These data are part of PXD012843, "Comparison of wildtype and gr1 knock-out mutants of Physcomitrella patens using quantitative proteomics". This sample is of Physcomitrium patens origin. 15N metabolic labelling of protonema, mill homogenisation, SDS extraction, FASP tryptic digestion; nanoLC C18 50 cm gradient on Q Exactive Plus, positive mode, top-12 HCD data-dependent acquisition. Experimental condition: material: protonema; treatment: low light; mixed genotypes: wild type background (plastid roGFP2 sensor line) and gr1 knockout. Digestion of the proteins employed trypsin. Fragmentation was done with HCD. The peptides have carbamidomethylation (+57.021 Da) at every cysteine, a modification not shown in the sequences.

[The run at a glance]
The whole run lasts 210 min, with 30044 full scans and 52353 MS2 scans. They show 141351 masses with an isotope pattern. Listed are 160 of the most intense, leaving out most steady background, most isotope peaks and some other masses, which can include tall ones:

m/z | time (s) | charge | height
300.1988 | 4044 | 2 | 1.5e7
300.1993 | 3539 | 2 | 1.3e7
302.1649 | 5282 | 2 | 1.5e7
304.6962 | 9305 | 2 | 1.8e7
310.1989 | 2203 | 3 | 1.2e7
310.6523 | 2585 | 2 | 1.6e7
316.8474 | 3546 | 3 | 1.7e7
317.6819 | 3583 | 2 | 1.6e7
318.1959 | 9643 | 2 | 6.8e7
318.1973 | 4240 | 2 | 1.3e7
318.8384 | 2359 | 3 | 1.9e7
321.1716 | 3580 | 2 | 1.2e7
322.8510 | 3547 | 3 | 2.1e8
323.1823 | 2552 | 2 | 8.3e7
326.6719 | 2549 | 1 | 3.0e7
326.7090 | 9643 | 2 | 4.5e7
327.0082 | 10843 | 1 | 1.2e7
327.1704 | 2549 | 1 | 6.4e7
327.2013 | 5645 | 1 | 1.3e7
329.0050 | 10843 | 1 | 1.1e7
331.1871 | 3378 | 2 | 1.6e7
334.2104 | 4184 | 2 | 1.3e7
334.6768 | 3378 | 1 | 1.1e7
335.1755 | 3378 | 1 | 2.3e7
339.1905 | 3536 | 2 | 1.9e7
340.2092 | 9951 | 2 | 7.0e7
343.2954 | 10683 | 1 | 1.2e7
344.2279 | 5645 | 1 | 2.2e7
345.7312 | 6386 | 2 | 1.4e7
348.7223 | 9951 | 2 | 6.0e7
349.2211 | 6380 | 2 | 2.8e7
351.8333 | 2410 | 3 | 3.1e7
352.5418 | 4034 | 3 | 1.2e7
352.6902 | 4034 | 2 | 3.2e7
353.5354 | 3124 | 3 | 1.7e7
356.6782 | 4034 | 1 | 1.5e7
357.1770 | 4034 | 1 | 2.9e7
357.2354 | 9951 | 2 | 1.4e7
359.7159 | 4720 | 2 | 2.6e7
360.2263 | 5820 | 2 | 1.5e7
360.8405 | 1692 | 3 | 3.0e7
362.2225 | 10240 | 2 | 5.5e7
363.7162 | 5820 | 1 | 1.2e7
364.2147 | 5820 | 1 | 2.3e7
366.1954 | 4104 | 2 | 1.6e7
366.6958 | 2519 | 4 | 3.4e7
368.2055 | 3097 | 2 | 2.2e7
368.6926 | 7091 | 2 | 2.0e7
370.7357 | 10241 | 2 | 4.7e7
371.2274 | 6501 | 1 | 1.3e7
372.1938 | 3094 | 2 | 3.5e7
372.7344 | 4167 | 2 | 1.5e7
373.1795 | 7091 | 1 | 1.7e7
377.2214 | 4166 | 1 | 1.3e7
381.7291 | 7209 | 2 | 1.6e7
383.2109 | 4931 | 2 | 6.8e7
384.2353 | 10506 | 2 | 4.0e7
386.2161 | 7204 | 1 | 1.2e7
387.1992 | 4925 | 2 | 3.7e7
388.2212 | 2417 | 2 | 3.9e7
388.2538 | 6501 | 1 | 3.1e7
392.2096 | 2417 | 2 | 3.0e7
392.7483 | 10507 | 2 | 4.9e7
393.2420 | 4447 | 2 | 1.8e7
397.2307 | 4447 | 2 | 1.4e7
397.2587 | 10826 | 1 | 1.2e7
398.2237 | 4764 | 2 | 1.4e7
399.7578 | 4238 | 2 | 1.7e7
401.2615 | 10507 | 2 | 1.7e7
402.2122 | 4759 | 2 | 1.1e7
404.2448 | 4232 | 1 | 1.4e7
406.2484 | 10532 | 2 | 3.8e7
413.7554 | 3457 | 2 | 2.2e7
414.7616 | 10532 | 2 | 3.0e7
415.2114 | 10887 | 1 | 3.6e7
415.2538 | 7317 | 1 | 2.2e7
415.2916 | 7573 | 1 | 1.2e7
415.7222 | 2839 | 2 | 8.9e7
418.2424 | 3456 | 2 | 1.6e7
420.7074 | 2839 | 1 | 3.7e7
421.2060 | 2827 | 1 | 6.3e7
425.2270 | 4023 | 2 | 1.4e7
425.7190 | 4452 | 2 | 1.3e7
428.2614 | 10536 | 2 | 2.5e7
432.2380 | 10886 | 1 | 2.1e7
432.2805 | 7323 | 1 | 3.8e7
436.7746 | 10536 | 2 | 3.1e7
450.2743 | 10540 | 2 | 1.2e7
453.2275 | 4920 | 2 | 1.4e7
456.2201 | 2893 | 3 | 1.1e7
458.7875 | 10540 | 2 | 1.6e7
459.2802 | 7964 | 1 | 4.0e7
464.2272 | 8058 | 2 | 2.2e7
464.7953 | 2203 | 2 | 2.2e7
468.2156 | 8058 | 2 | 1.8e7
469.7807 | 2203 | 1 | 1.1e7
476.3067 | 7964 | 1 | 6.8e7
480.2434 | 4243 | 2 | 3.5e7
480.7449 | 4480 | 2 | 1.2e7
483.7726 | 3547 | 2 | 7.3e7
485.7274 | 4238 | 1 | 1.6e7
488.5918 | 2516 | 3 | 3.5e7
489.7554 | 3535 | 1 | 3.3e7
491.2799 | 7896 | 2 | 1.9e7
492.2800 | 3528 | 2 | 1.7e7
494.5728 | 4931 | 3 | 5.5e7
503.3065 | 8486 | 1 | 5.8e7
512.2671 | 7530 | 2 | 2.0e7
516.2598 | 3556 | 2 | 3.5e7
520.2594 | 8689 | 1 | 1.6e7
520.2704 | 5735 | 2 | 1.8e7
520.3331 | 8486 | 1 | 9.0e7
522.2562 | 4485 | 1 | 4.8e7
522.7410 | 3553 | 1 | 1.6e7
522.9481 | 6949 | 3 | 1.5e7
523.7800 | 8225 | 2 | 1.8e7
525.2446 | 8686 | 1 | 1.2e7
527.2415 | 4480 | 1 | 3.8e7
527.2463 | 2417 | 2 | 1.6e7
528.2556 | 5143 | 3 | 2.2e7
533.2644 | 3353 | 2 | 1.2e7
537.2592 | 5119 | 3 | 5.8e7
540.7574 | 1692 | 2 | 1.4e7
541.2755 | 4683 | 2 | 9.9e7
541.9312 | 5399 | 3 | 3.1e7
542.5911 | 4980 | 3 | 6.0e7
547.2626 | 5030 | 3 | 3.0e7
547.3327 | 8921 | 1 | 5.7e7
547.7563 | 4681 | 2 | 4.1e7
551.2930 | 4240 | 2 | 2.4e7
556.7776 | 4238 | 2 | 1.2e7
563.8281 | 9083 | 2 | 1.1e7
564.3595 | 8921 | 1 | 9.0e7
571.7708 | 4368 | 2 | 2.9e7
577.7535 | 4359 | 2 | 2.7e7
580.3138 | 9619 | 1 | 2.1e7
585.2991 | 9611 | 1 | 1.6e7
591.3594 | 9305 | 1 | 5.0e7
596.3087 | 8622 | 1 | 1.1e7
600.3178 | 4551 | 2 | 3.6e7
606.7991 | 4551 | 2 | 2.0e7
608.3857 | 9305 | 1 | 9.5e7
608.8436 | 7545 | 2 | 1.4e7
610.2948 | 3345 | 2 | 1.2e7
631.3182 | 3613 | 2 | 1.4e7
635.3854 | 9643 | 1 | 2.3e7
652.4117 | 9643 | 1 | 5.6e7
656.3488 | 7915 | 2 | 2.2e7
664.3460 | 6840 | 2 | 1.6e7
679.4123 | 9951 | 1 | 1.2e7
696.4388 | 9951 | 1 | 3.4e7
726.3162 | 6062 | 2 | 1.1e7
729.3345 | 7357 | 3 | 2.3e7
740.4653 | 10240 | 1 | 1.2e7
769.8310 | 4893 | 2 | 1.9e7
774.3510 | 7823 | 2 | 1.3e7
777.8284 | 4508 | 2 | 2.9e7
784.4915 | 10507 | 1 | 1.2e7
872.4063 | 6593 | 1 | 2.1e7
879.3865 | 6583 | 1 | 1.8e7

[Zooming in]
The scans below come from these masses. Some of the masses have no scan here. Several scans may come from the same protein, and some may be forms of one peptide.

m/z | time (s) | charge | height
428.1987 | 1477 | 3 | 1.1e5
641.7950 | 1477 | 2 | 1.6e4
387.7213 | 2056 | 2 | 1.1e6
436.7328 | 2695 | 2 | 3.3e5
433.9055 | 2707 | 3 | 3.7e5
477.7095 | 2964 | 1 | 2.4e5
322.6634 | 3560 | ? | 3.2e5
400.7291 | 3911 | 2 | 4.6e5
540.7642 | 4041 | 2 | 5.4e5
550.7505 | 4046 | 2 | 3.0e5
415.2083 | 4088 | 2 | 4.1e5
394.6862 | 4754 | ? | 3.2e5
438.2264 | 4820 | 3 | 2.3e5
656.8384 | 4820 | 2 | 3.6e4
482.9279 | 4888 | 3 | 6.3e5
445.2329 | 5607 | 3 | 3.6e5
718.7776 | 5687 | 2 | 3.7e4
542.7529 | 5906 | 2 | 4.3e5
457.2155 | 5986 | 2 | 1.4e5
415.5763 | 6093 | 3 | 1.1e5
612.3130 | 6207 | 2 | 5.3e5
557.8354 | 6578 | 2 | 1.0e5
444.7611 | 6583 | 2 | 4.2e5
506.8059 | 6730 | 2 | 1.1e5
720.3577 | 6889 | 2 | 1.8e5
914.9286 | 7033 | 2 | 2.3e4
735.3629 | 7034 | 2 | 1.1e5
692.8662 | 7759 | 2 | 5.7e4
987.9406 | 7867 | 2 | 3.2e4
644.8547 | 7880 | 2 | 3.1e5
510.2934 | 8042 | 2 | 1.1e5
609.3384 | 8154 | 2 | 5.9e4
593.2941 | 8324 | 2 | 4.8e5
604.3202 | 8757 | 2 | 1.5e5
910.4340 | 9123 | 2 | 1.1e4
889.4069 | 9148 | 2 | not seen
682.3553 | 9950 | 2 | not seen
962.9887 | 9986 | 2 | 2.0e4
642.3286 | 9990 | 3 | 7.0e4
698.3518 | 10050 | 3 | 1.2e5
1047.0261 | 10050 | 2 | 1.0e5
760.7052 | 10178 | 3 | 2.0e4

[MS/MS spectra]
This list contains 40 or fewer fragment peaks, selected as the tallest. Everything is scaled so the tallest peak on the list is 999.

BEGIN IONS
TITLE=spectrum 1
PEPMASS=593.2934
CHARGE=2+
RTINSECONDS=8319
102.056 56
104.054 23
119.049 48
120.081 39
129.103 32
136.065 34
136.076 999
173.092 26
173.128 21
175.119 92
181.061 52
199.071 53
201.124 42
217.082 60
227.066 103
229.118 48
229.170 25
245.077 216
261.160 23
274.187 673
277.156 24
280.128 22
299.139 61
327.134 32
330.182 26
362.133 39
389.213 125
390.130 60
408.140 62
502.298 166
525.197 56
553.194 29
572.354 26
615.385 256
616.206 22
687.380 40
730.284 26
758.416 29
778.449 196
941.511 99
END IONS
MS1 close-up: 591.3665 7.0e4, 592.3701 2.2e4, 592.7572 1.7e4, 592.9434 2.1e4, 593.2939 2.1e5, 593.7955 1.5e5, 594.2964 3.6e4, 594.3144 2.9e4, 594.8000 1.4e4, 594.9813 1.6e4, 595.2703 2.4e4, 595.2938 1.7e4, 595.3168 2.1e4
Peptide call: EDYYLIDVR
Est. probability: 99%
What each peak is:
175.12,y1
274.19,y2
389.21,y3
502.30,y4
615.39,y5
778.45,y6
941.51,y7
245.08,b2
408.14,b3
227.07,b2-H2O
390.13,b3-H2O
553.19,b4-H2O
102.06,a1
217.08,a2
201.12,internal-ID-CO
229.12,internal-ID
277.16,internal-YL
299.14,internal-YY-CO
327.13,internal-YY
136.08,imm. Y

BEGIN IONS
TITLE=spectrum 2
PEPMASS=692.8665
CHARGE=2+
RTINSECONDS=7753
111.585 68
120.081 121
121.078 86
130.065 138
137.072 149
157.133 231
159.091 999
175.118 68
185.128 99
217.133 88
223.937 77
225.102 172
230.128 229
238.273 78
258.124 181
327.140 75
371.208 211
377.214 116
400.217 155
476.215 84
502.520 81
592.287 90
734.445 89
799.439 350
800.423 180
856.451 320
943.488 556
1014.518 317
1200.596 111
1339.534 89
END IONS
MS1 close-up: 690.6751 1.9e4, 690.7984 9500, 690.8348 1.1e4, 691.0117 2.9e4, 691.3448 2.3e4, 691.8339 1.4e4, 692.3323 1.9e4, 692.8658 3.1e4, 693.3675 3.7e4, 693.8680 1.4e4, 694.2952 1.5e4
Peptide call: AIWASGPPIDTTR
Est. probability: 99%
What each peak is:
175.12,y1
377.21,y3
799.44,y7
400.22,y7^2
856.45,y8
943.49,y9
1014.52,y10
1200.60,y11
185.13,b2
371.21,b3
592.29,y11-NH3^2
157.13,a2
230.13,internal-WA-CO
258.12,internal-WA
159.09,imm. W

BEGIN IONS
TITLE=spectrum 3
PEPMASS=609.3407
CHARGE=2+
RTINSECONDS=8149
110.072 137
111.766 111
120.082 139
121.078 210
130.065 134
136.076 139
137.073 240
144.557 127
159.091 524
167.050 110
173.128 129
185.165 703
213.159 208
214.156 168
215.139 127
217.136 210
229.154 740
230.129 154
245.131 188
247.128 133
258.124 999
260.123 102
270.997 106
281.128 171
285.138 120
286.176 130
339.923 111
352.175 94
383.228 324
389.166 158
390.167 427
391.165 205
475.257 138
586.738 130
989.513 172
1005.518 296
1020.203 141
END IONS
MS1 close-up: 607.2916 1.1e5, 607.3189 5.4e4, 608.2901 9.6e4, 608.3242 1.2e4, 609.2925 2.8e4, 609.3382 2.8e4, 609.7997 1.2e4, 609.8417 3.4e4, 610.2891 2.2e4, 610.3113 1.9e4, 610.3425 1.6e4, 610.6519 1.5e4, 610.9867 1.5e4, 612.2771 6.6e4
Peptide call: VLWTHPTPGPL
Est. probability: 60%
What each peak is:
229.15,y2
286.18,y3
383.23,y4
1005.52,y9
213.16,b2
989.51,b9
185.17,a2
110.07,imm. H
159.09,imm. W

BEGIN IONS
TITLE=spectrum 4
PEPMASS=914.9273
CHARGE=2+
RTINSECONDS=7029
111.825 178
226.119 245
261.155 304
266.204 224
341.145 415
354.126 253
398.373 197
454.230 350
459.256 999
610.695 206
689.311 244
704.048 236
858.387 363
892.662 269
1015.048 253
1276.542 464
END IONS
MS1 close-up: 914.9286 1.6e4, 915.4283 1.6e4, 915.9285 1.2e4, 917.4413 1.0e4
Peptide call: LPQDVSEEIEDDPTGGK
Est. probability: 90%
What each peak is:
261.16,y3
459.26,y5
689.31,y7
1276.54,y12
858.39,y16^2
454.23,b4
226.12,internal-PQ
341.15,internal-PQD

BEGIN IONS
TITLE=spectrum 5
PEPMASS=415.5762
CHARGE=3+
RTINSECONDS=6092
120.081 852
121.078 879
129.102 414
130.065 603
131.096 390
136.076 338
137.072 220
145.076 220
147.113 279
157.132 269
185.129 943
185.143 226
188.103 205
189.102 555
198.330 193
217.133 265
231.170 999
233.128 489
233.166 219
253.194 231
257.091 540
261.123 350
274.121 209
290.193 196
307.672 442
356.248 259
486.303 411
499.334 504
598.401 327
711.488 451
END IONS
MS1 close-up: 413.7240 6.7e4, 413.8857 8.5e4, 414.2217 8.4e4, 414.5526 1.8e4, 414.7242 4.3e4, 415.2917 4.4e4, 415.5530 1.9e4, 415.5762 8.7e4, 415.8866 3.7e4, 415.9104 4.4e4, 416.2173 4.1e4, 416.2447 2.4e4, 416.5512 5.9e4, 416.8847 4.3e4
Peptide call: no reliable match

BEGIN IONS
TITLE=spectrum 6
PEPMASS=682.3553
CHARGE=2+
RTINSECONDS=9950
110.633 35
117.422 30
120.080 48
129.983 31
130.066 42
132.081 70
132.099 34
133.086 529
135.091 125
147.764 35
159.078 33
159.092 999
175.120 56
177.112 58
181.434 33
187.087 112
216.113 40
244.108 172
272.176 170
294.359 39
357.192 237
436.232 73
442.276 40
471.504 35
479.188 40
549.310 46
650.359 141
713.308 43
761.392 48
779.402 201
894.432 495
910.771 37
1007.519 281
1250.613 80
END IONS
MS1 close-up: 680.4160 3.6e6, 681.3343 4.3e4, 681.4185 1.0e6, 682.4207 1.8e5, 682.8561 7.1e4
Peptide call: LGWIDETLFNR
Est. probability: 99%
What each peak is:
175.12,y1
436.23,y3
549.31,y4
650.36,y5
779.40,y6
894.43,y7
1007.52,y8
1250.61,y10
357.19,b3
761.39,y6-H2O
216.11,internal-GW-CO
244.11,internal-GW
120.08,imm. F
159.09,imm. W

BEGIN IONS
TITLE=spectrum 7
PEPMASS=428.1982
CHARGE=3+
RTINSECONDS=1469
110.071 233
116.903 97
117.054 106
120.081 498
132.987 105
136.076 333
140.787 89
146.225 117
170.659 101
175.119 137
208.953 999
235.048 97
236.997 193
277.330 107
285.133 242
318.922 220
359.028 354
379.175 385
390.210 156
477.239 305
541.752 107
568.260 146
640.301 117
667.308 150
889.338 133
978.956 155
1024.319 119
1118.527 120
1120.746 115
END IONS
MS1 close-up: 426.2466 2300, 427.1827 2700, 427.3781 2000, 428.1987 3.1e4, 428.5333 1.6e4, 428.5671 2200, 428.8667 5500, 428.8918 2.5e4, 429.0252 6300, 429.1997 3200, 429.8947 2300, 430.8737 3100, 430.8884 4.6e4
Peptide call: FHDKDYSSQR
Est. probability: 99%
What each peak is:
175.12,y1
390.21,y3
477.24,y4
640.30,y5
568.26,y9^2
379.18,y9^3
285.13,b2
110.07,imm. H
120.08,imm. F
136.08,imm. Y

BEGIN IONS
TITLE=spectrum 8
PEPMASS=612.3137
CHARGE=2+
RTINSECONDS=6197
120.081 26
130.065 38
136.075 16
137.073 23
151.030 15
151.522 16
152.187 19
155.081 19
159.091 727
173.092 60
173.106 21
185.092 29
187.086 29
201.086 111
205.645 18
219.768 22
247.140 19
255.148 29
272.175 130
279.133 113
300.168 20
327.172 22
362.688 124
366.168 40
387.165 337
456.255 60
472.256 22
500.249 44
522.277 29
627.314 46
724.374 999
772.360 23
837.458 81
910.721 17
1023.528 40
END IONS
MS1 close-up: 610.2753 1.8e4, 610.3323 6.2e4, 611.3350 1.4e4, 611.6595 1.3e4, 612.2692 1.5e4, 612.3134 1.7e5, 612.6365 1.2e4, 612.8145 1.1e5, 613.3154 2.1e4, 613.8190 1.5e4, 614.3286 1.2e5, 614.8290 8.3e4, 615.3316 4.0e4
Peptide call: unknown

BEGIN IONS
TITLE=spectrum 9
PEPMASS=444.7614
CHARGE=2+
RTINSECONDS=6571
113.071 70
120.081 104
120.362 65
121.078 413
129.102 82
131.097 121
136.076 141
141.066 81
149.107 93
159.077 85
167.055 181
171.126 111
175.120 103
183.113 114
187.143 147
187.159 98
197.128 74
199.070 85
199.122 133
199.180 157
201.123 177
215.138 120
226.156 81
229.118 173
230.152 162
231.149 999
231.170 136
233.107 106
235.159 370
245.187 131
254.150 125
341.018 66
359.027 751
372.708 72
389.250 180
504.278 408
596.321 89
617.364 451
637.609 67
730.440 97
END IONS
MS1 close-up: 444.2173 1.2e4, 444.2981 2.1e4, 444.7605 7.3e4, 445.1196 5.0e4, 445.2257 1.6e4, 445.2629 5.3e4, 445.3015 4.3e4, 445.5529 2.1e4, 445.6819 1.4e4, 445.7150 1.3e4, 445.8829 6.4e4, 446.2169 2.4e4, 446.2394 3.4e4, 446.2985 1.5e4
Peptide call: GTIIDLTR
Est. probability: 99%
What each peak is:
175.12,y1
389.25,y3
504.28,y4
617.36,y5
730.44,y6
159.08,b2
141.07,b2-H2O
254.15,b3-H2O

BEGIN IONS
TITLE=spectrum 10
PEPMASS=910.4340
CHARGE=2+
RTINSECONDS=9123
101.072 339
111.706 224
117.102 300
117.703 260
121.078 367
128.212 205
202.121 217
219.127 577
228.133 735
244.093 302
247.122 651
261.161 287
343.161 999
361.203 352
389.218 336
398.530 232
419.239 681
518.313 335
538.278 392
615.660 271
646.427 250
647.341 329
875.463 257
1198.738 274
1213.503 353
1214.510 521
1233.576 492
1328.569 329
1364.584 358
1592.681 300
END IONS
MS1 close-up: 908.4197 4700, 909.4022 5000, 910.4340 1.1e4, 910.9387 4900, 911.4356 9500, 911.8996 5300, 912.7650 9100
Peptide call: VQDIMDNEVEEVRPF
Est. probability: 99%
What each peak is:
419.24,y3
518.31,y4
647.34,y5
875.46,y7
1233.58,y10
228.13,b2
343.16,b3
101.07,imm. Q

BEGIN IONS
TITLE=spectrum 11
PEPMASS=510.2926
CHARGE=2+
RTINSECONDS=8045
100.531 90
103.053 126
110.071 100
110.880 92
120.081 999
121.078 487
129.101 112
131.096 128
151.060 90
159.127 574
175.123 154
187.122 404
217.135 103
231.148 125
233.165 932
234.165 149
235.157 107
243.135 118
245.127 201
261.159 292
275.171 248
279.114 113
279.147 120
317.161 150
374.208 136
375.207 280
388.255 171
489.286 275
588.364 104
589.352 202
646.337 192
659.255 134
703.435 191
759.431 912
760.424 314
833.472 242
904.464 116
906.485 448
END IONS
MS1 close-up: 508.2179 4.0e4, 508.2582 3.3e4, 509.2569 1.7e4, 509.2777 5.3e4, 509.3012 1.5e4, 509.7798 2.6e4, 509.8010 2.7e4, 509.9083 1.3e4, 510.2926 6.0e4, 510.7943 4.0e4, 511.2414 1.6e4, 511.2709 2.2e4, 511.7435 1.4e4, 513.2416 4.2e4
Peptide call: IFLEELGAK
Est. probability: 99%
What each peak is:
275.17,y3
388.26,y4
646.34,y6
759.43,y7
906.49,y8
261.16,b2
129.10,y1-H2O
233.17,a2
243.14,internal-LE
120.08,imm. F

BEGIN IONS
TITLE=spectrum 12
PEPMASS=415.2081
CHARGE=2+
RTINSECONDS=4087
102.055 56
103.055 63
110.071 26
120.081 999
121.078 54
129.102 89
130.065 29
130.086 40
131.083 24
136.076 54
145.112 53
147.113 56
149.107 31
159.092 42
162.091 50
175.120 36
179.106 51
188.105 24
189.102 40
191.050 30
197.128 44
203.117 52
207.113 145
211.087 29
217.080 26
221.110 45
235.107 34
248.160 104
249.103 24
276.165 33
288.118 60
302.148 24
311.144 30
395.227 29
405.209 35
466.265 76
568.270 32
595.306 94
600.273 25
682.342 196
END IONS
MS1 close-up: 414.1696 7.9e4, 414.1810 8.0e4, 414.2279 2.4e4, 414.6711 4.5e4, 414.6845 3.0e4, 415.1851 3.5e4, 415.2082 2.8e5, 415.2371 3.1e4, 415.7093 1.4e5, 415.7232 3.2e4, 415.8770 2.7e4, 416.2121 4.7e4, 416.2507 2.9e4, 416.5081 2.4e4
Peptide call: FSEAFTK
Est. probability: 99%
What each peak is:
147.11,y1
248.16,y2
395.23,y3
466.27,y4
595.31,y5
682.34,y6
235.11,b2
129.10,y1-H2O
130.09,y1-NH3
207.11,a2
217.08,internal-SE
288.12,internal-SEA
102.06,imm. E
120.08,imm. F

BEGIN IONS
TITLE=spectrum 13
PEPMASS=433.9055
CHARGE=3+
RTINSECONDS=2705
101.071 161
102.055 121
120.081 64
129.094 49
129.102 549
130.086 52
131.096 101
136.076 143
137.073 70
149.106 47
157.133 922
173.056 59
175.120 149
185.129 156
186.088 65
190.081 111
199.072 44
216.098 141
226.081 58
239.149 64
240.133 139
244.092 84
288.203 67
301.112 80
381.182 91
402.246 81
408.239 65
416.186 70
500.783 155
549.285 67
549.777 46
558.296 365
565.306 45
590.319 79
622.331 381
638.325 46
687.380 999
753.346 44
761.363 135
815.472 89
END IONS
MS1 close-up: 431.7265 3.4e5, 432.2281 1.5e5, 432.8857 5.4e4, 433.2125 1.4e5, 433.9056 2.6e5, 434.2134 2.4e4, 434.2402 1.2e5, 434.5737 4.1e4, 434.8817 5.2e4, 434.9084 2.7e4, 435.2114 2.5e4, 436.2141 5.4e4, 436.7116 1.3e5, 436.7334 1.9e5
Peptide call: AIDGQKPGTSGLR
Est. probability: 99%
What each peak is:
175.12,y1
288.20,y2
590.32,y6
687.38,y7
815.47,y8
408.24,y8^2
500.78,y10^2
558.30,y11^2
185.13,b2
549.29,y11-H2O^2
549.78,y11-NH3^2
157.13,a2
173.06,internal-DG
186.09,internal-GQ
301.11,internal-DGQ
101.07,imm. Q

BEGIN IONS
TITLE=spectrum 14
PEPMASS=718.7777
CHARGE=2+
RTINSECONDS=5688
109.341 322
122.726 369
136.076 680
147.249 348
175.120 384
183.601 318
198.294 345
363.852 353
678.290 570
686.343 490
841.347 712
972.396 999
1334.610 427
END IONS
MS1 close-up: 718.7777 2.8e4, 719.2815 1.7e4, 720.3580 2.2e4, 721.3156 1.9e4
Peptide call: EDGYMYCEDVR
Est. probability: 90%
What each peak is:
175.12,y1
678.29,y5
841.35,y6
972.40,y7
136.08,imm. Y

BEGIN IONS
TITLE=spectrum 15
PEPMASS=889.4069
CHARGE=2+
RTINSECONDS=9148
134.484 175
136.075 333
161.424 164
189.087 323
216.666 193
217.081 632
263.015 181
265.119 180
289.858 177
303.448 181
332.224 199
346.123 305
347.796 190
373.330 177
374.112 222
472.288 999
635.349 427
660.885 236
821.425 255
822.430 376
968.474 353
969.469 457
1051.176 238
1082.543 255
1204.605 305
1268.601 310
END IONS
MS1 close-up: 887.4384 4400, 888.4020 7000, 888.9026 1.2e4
Peptide call: not identified

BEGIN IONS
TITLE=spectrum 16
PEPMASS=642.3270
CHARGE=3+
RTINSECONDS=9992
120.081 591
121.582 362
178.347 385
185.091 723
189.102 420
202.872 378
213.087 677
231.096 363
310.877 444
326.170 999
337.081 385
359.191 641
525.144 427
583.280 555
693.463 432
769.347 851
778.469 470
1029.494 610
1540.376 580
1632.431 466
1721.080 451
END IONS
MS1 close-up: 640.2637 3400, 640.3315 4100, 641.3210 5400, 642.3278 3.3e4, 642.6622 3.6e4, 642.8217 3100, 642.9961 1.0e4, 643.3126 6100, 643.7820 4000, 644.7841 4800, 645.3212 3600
Peptide call: DPILGVTEAFLADSHPDK
Est. probability: 90%
What each peak is:
359.19,y3
583.28,y5
769.35,y7
1029.49,y9
213.09,b2
326.17,b3
185.09,a2
231.10,internal-TE
120.08,imm. F

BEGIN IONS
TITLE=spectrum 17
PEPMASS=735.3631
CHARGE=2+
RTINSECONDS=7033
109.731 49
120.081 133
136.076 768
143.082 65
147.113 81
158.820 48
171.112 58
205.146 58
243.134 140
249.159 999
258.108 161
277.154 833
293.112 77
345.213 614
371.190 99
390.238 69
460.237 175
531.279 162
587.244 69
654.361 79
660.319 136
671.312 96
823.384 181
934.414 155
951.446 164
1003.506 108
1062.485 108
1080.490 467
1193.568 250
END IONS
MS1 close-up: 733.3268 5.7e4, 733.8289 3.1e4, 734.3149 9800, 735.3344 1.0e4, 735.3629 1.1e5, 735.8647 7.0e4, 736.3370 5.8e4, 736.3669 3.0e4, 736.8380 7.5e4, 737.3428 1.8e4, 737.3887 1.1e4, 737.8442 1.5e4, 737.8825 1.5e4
Peptide call: LYIEQYEADPTK
Est. probability: 99%
What each peak is:
147.11,y1
345.21,y3
460.24,y4
531.28,y5
660.32,y6
823.38,y7
951.45,y8
1080.49,y9
1193.57,y10
277.15,b2
390.24,b3
934.41,y8-NH3
249.16,a2
243.13,internal-IE
258.11,internal-EQ
293.11,internal-YE
371.19,internal-IEQ
136.08,imm. Y

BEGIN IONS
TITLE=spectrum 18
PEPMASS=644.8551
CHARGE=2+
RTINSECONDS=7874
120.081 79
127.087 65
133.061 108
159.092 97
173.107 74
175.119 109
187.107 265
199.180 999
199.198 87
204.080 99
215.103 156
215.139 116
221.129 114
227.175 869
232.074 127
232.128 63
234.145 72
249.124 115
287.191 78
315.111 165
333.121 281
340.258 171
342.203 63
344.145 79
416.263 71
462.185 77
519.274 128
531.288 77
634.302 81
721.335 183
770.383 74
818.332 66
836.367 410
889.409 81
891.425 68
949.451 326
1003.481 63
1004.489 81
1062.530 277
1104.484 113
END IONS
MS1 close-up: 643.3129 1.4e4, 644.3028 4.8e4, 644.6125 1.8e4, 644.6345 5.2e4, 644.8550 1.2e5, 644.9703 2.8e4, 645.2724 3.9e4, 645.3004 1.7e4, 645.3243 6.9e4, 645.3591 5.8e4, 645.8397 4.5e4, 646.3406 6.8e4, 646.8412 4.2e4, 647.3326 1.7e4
Peptide call: LIIIDSN[Deamidated]GDISK
Est. probability: 99%
What each peak is:
234.15,y2
519.27,y5
634.30,y6
721.34,y7
836.37,y8
949.45,y9
1062.53,y10
227.18,b2
340.26,b3
199.18,a2
342.20,internal-IID

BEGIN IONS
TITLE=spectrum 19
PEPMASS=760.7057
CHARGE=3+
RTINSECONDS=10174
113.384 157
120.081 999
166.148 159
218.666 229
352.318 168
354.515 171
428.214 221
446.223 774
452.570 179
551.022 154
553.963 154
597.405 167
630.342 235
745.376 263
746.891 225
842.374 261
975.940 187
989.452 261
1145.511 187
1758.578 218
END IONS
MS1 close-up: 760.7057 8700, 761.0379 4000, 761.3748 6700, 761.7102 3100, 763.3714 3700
Peptide call: QDHYLANFVQATFDALPSDK
Est. probability: 90%
What each peak is:
446.22,y4
630.34,y6
745.38,y7
842.37,b7
989.45,b8
428.21,y4-H2O
120.08,imm. F

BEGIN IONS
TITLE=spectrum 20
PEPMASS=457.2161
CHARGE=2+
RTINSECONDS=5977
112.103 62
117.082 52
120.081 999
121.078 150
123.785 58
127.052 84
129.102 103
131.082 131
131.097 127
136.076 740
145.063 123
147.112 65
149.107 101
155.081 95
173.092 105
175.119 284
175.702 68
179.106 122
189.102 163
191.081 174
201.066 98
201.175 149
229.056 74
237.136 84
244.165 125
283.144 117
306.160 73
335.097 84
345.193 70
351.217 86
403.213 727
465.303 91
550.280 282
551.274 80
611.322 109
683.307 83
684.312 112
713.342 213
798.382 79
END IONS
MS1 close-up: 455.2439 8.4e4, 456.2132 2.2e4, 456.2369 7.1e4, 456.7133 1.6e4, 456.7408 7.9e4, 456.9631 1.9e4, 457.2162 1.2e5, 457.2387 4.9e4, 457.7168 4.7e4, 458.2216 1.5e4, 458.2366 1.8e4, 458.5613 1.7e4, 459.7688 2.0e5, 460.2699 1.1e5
Peptide call: EAYFPMR
Est. probability: 98%
What each peak is:
175.12,y1
306.16,y2
403.21,y3
550.28,y4
713.34,y5
173.09,a2
120.08,imm. F
136.08,imm. Y

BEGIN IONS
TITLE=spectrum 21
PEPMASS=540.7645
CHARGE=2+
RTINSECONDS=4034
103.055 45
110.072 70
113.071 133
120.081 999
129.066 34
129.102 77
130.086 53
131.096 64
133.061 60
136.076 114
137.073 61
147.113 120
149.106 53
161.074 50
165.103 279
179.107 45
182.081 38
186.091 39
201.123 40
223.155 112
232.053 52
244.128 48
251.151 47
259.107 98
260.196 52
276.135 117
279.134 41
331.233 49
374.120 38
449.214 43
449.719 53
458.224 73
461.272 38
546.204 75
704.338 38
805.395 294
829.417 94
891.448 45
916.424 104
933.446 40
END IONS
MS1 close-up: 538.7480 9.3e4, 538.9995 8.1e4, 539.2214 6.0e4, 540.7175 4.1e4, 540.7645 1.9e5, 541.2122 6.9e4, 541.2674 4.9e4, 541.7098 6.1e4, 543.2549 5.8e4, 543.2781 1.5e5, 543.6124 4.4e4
Peptide call: FQTDEEAIK
Est. probability: 99%
What each peak is:
147.11,y1
260.20,y2
331.23,y3
704.34,y6
805.40,y7
933.45,y8
276.14,b2
129.10,y1-H2O
130.09,y1-NH3
916.42,y8-NH3
458.22,y8-H2O^2
259.11,b2-NH3
374.12,internal-DEE
120.08,imm. F

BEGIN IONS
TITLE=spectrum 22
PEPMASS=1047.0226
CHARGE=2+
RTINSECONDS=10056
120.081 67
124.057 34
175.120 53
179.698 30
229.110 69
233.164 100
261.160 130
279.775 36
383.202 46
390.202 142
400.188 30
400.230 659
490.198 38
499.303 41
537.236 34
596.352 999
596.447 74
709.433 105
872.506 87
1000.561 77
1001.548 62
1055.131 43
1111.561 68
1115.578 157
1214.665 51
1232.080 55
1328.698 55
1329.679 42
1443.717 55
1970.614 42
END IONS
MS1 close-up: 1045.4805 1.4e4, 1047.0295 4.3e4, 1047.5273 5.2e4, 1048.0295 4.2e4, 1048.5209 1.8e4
Peptide call: IFELM[Oxidation]DNVDQYIPVPQR
Est. probability: 99%
What each peak is:
175.12,y1
400.23,y3
499.30,y4
596.35,y5
709.43,y6
872.51,y7
1000.56,y8
1115.58,y9
1214.67,y10
1328.70,y11
1443.72,y12
261.16,b2
390.20,b3
383.20,y3-NH3
233.16,a2
490.20,internal-LM[Oxidation]DN
537.24,internal-FELM[Oxidation]
120.08,imm. F

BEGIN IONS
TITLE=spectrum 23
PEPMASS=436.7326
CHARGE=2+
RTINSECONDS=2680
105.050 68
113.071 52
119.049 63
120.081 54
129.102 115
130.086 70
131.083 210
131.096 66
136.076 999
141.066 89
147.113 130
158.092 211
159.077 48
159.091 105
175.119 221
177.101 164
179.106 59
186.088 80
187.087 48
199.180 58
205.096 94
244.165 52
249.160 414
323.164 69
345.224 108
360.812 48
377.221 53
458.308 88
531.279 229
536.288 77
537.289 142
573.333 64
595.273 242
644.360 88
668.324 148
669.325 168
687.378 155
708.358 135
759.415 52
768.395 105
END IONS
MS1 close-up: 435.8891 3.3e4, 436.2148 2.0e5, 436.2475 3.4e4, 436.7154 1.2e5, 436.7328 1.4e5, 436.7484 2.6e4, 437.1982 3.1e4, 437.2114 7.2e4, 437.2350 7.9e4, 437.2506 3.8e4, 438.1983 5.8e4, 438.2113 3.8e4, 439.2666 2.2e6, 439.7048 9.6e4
Peptide call: NANDLAVR
Est. probability: 99%
What each peak is:
175.12,y1
345.22,y3
458.31,y4
573.33,y5
687.38,y6
186.09,b2
158.09,a2

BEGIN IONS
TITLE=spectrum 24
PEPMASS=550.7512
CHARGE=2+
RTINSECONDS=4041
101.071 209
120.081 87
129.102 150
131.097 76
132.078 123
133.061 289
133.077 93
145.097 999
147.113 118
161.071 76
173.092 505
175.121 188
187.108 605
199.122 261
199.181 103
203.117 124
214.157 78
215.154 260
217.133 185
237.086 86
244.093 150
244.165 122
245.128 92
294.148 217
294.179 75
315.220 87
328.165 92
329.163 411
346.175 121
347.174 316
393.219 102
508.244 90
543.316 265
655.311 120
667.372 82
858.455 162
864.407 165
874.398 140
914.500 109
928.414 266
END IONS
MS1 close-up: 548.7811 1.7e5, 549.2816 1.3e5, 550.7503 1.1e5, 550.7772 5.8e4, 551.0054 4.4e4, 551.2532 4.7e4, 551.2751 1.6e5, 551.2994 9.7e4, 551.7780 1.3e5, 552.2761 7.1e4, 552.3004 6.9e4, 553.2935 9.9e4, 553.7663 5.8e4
Peptide call: TAGDTFDVM[Oxidation]K
Est. probability: 99%
What each peak is:
147.11,y1
294.15,y2
393.22,y3
508.24,y4
655.31,y5
328.17,y5^2
928.41,y8
173.09,b2
129.10,y1-H2O
864.41,y8-CH4SO
145.10,a2
244.09,internal-AGD
120.08,imm. F

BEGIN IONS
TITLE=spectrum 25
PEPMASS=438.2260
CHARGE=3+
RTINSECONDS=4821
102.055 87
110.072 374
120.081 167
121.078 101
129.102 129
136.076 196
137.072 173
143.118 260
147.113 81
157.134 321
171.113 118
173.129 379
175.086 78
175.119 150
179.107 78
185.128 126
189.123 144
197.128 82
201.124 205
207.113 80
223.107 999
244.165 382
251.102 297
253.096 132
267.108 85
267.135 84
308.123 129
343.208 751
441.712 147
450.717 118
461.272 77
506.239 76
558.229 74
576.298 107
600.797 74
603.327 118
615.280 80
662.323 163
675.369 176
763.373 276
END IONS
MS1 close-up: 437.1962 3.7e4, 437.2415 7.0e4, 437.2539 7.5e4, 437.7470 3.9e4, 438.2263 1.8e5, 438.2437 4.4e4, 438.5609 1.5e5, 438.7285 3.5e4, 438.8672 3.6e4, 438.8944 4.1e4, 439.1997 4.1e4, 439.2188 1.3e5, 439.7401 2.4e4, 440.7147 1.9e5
Peptide call: LAVEHTGFDPAR
Est. probability: 99%
What each peak is:
175.12,y1
343.21,y3
662.32,y6
763.37,y7
450.72,y8^2
185.13,b2
441.71,y8-H2O^2
506.24,y9-H2O^2
157.13,a2
102.06,imm. E
110.07,imm. H
120.08,imm. F

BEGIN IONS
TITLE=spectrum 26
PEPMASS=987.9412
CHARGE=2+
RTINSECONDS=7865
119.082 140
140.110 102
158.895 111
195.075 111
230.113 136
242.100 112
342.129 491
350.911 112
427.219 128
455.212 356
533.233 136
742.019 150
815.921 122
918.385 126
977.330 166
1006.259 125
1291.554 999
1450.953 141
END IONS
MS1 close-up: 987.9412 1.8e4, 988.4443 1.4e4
Peptide call: TQPDEIPEFGAAADGDADR
Est. probability: 60%
What each peak is:
533.23,y5
918.39,y10
1291.55,y13
230.11,b2
342.13,internal-PDE
455.21,internal-PDEI

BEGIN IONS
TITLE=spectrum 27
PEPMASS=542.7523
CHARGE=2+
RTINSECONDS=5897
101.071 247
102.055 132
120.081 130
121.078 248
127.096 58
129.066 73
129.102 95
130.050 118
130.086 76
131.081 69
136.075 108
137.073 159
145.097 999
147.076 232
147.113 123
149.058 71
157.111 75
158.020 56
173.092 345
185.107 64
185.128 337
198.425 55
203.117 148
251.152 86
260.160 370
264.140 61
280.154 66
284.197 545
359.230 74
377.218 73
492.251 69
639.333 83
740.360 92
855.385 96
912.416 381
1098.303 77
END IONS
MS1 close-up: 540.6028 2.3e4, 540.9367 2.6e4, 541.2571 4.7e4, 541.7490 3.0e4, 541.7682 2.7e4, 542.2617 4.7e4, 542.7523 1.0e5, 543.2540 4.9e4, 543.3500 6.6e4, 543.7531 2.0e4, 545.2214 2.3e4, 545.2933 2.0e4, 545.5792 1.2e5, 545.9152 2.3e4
Compared with scan 24, the neutral mass is about 16.00 Da lighter. Shared peaks include that scan's b2 and y1. Shifted by that mass: scan 24's y3 to 377.22, y4 to 492.25, y8 to 912.42.
Peptide call: TAGDTFDVMK
Est. probability: 99%
What each peak is:
147.11,y1
377.22,y3
492.25,y4
740.36,y6
855.39,y7
912.42,y8
173.09,b2
129.10,y1-H2O
130.09,y1-NH3
145.10,a2
120.08,imm. F

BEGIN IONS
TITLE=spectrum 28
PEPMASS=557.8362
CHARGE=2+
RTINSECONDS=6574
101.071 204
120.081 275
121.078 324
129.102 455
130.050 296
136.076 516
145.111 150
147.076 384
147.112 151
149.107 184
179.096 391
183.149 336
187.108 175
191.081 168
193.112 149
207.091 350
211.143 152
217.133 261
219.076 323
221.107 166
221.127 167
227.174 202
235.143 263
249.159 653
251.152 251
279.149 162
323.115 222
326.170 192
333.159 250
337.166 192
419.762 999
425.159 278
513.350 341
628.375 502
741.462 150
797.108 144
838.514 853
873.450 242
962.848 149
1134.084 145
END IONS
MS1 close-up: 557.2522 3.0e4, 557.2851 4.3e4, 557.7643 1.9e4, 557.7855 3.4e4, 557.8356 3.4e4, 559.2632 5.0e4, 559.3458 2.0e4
Peptide call: YLPIDLRPK
Est. probability: 95%
Lower-ranked matches: YIPIDLRPK (prob. 5%)
These differ only by I and L, which have the same mass.
What each peak is (best match):
147.11,y1
513.35,y4
628.38,y5
741.46,y6
838.51,y7
419.76,y7^2
129.10,y1-H2O
249.16,a2
326.17,internal-PID
136.08,imm. Y

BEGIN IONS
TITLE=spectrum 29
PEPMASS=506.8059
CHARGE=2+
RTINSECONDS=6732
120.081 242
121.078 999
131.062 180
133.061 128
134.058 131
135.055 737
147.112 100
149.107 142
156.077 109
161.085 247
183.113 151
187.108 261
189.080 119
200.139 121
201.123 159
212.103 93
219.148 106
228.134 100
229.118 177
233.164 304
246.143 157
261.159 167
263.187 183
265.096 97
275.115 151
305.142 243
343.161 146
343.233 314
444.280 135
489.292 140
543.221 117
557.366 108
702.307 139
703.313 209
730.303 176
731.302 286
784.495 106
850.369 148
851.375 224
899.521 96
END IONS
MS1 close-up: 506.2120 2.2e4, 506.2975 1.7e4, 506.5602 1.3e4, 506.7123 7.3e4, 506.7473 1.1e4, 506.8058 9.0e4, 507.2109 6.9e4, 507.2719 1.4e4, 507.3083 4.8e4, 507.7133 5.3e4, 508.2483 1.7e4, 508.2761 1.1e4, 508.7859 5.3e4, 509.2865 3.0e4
Peptide call: LDNILTPVK
Est. probability: 99%
What each peak is:
147.11,y1
343.23,y3
444.28,y4
557.37,y5
784.50,y7
899.52,y8
229.12,b2
343.16,b3
201.12,a2

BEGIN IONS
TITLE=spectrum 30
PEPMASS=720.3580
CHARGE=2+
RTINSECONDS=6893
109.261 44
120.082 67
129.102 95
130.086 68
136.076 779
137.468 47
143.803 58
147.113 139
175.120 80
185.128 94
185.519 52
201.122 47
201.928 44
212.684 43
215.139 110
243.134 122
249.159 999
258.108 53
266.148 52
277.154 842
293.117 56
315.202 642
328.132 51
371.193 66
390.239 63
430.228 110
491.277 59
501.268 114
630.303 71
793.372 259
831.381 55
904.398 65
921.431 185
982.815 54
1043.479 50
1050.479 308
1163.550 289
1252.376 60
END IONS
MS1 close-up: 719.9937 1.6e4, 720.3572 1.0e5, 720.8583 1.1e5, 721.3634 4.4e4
Peptide call: LYIEQYEADPAK
Est. probability: 99%
What each peak is:
147.11,y1
315.20,y3
430.23,y4
501.27,y5
630.30,y6
793.37,y7
921.43,y8
1050.48,y9
1163.55,y10
277.15,b2
390.24,b3
129.10,y1-H2O
130.09,y1-NH3
201.12,y2-NH3
904.40,y8-NH3
249.16,a2
215.14,internal-IE-CO
243.13,internal-IE
258.11,internal-EQ
371.19,internal-IEQ
136.08,imm. Y

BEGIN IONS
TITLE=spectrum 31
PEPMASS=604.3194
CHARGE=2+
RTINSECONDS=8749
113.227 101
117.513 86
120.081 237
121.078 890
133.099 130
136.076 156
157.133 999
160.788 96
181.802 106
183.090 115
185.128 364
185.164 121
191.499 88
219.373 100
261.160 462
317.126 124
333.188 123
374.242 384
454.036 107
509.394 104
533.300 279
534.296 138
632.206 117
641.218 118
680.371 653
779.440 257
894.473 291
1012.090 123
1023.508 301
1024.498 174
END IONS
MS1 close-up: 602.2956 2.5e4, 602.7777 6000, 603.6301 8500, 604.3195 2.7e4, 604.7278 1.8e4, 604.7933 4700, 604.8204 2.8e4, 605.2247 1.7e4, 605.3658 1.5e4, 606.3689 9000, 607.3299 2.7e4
Peptide call: AIEDVFSITGR
Est. probability: 99%
What each peak is:
333.19,y3
533.30,y5
680.37,y6
779.44,y7
894.47,y8
1023.51,y9
185.13,b2
157.13,a2
120.08,imm. F

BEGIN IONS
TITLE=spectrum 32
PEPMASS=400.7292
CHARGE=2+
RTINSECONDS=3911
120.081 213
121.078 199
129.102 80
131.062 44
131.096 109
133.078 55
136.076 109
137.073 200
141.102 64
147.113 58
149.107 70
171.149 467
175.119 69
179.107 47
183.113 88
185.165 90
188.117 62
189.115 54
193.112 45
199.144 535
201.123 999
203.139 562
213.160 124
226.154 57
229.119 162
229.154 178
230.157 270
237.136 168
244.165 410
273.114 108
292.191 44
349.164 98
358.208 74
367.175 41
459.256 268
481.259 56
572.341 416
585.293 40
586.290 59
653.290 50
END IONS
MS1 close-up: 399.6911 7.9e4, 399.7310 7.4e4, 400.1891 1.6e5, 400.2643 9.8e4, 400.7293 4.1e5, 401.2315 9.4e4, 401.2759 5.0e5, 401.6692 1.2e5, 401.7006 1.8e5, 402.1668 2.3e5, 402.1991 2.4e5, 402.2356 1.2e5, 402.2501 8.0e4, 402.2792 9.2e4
Peptide call: DLITNPK
Est. probability: 90%
What each peak is:
147.11,y1
244.17,y2
358.21,y3
459.26,y4
572.34,y5
229.12,b2
129.10,y1-H2O
226.15,y2-H2O
201.12,a2

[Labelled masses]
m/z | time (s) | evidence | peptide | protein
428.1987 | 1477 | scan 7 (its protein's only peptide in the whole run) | FHDKDYSSQR | rps15 (rests on one peptide)
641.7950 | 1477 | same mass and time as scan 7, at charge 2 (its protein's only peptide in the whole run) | FHDKDYSSQR | rps15 (rests on one peptide)
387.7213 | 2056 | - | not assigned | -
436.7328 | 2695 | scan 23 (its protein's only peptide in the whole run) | NANDLAVR | Rubredoxin-like domain-containing protein (A0A2K1IUI3) (rests on one peptide)
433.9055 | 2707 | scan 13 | AIDGQKPGTSGLR | phosphoglucomutase (alpha-D-glucose-1,6-bisphosphate-dependent) (A9RE43)
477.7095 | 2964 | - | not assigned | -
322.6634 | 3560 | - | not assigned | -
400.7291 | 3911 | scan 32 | DLITNPK | phosphoglucomutase (alpha-D-glucose-1,6-bisphosphate-dependent) (A9RE43)
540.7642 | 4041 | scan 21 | FQTDEEAIK | Succinate-semialdehyde dehydrogenase (A9TPC4)
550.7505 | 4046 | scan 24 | TAGDTFDVM[Oxidation]K | Rhodanese domain-containing protein (A0A2K1JG14)
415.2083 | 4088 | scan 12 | FSEAFTK | Succinate-semialdehyde dehydrogenase (A9TPC4)
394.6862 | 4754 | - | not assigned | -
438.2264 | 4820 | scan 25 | LAVEHTGFDPAR | diaminopimelate decarboxylase (A0A2K1IJN2)
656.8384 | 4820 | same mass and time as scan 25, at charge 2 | LAVEHTGFDPAR | diaminopimelate decarboxylase (A0A2K1IJN2)
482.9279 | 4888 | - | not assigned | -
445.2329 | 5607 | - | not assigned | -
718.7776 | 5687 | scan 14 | EDGYMYCEDVR | diaminopimelate decarboxylase (A0A2K1IJN2)
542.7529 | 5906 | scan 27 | TAGDTFDVMK | Rhodanese domain-containing protein (A0A2K1JG14)
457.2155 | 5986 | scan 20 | EAYFPMR | 60S ribosomal protein L35 (A9SPV0)
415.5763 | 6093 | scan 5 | not assigned | -
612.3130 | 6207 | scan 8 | not assigned | -
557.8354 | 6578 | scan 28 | YLPIDLRPK | 60S ribosomal protein L35 (A9SPV0)
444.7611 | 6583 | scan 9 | GTIIDLTR | Chalcone isomerase domain-containing protein (A0A2K1JWA4)
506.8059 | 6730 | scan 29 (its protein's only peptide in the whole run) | LDNILTPVK | Uncharacterized protein (A0A2K1JV78) (rests on one peptide)
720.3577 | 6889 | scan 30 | LYIEQYEADPAK | phosphoglucomutase (alpha-D-glucose-1,6-bisphosphate-dependent) (A9RE43)
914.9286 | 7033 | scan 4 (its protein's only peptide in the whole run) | LPQDVSEEIEDDPTGGK | DNA damage-binding protein 1 (A0A2K1KMB4) (rests on one peptide)
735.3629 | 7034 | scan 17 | LYIEQYEADPTK | a variant or close relative of phosphoglucomutase (alpha-D-glucose-1,6-bisphosphate-dependent) (A9RE43)
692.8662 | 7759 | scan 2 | AIWASGPPIDTTR | Pyrrolo-quinoline quinone repeat domain-containing protein (A0A2K1J2R4)
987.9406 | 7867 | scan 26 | TQPDEIPEFGAAADGDADR (uncertain) | phosphoglucomutase (alpha-D-glucose-1,6-bisphosphate-dependent) (A9RE43), if the peptide is right
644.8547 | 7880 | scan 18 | LIIIDSN[Deamidated]GDISK | Rhodanese domain-containing protein (A0A2K1JG14)
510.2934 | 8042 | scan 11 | IFLEELGAK | phosphoglucomutase (alpha-D-glucose-1,6-bisphosphate-dependent) (A9RE43)
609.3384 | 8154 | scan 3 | VLWTHPTPGPL (uncertain) | Pyrrolo-quinoline quinone repeat domain-containing protein (A0A2K1J2R4), if the peptide is right
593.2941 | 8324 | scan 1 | EDYYLIDVR | Rhodanese domain-containing protein (A0A2K1JG14)
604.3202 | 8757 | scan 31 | AIEDVFSITGR | Elongation factor Tu (A0A2K1LBF5)
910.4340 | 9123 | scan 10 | VQDIMDNEVEEVRPF | diaminopimelate decarboxylase (A0A2K1IJN2)
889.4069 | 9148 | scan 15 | not assigned | -
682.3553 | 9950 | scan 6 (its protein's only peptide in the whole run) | LGWIDETLFNR | 3-dehydroquinate synthase, chloroplastic (A0A2K1JN40) (rests on one peptide)
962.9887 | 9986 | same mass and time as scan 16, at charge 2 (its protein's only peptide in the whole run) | DPILGVTEAFLADSHPDK | Aspartate aminotransferase (A9TG09) (rests on one peptide)
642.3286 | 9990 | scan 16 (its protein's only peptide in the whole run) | DPILGVTEAFLADSHPDK | Aspartate aminotransferase (A9TG09) (rests on one peptide)
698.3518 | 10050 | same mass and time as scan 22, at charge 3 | IFELM[Oxidation]DNVDQYIPVPQR | Elongation factor Tu (A0A2K1LBF5)
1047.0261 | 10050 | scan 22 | IFELM[Oxidation]DNVDQYIPVPQR | Elongation factor Tu (A0A2K1LBF5)
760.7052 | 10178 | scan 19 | QDHYLANFVQATFDALPSDK | phosphoglucomutase (alpha-D-glucose-1,6-bisphosphate-dependent) (A9RE43)

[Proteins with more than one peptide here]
- Scans 1, 18, 24 and 27: 3 peptides of Rhodanese domain-containing protein (LOC112291749, A0A2K1JG14). These scans cover residues 102-111, 252-260 and 324-335 of its 398 residues.
- Scans 10, 14 and 25: 3 peptides of diaminopimelate decarboxylase (LOC112275933, A0A2K1IJN2). These scans cover residues 98-123 and 182-193 of its 515 residues.
- Scans 11, 13, 17, 19, 30 and 32: 6 peptides of phosphoglucomutase (alpha-D-glucose-1,6-bisphosphate-dependent) (LOC112293410, A9RE43) or of its close relatives. Scan 26 may belong here too.
- Scans 12 and 21: 2 peptides of Succinate-semialdehyde dehydrogenase (LOC112283934, A9TPC4). These scans cover residues 314-320 and 406-414 of its 498 residues.
- Scans 20 and 28: 2 peptides of 60S ribosomal protein L35 (LOC112280881, A9SPV0). These scans cover residues 78-86 and 111-117 of its 123 residues.
- Scans 22 and 31: 2 peptides of Elongation factor Tu (LOC112286856, A0A2K1LBF5). These scans cover residues 265-281 and 290-300 of its 475 residues.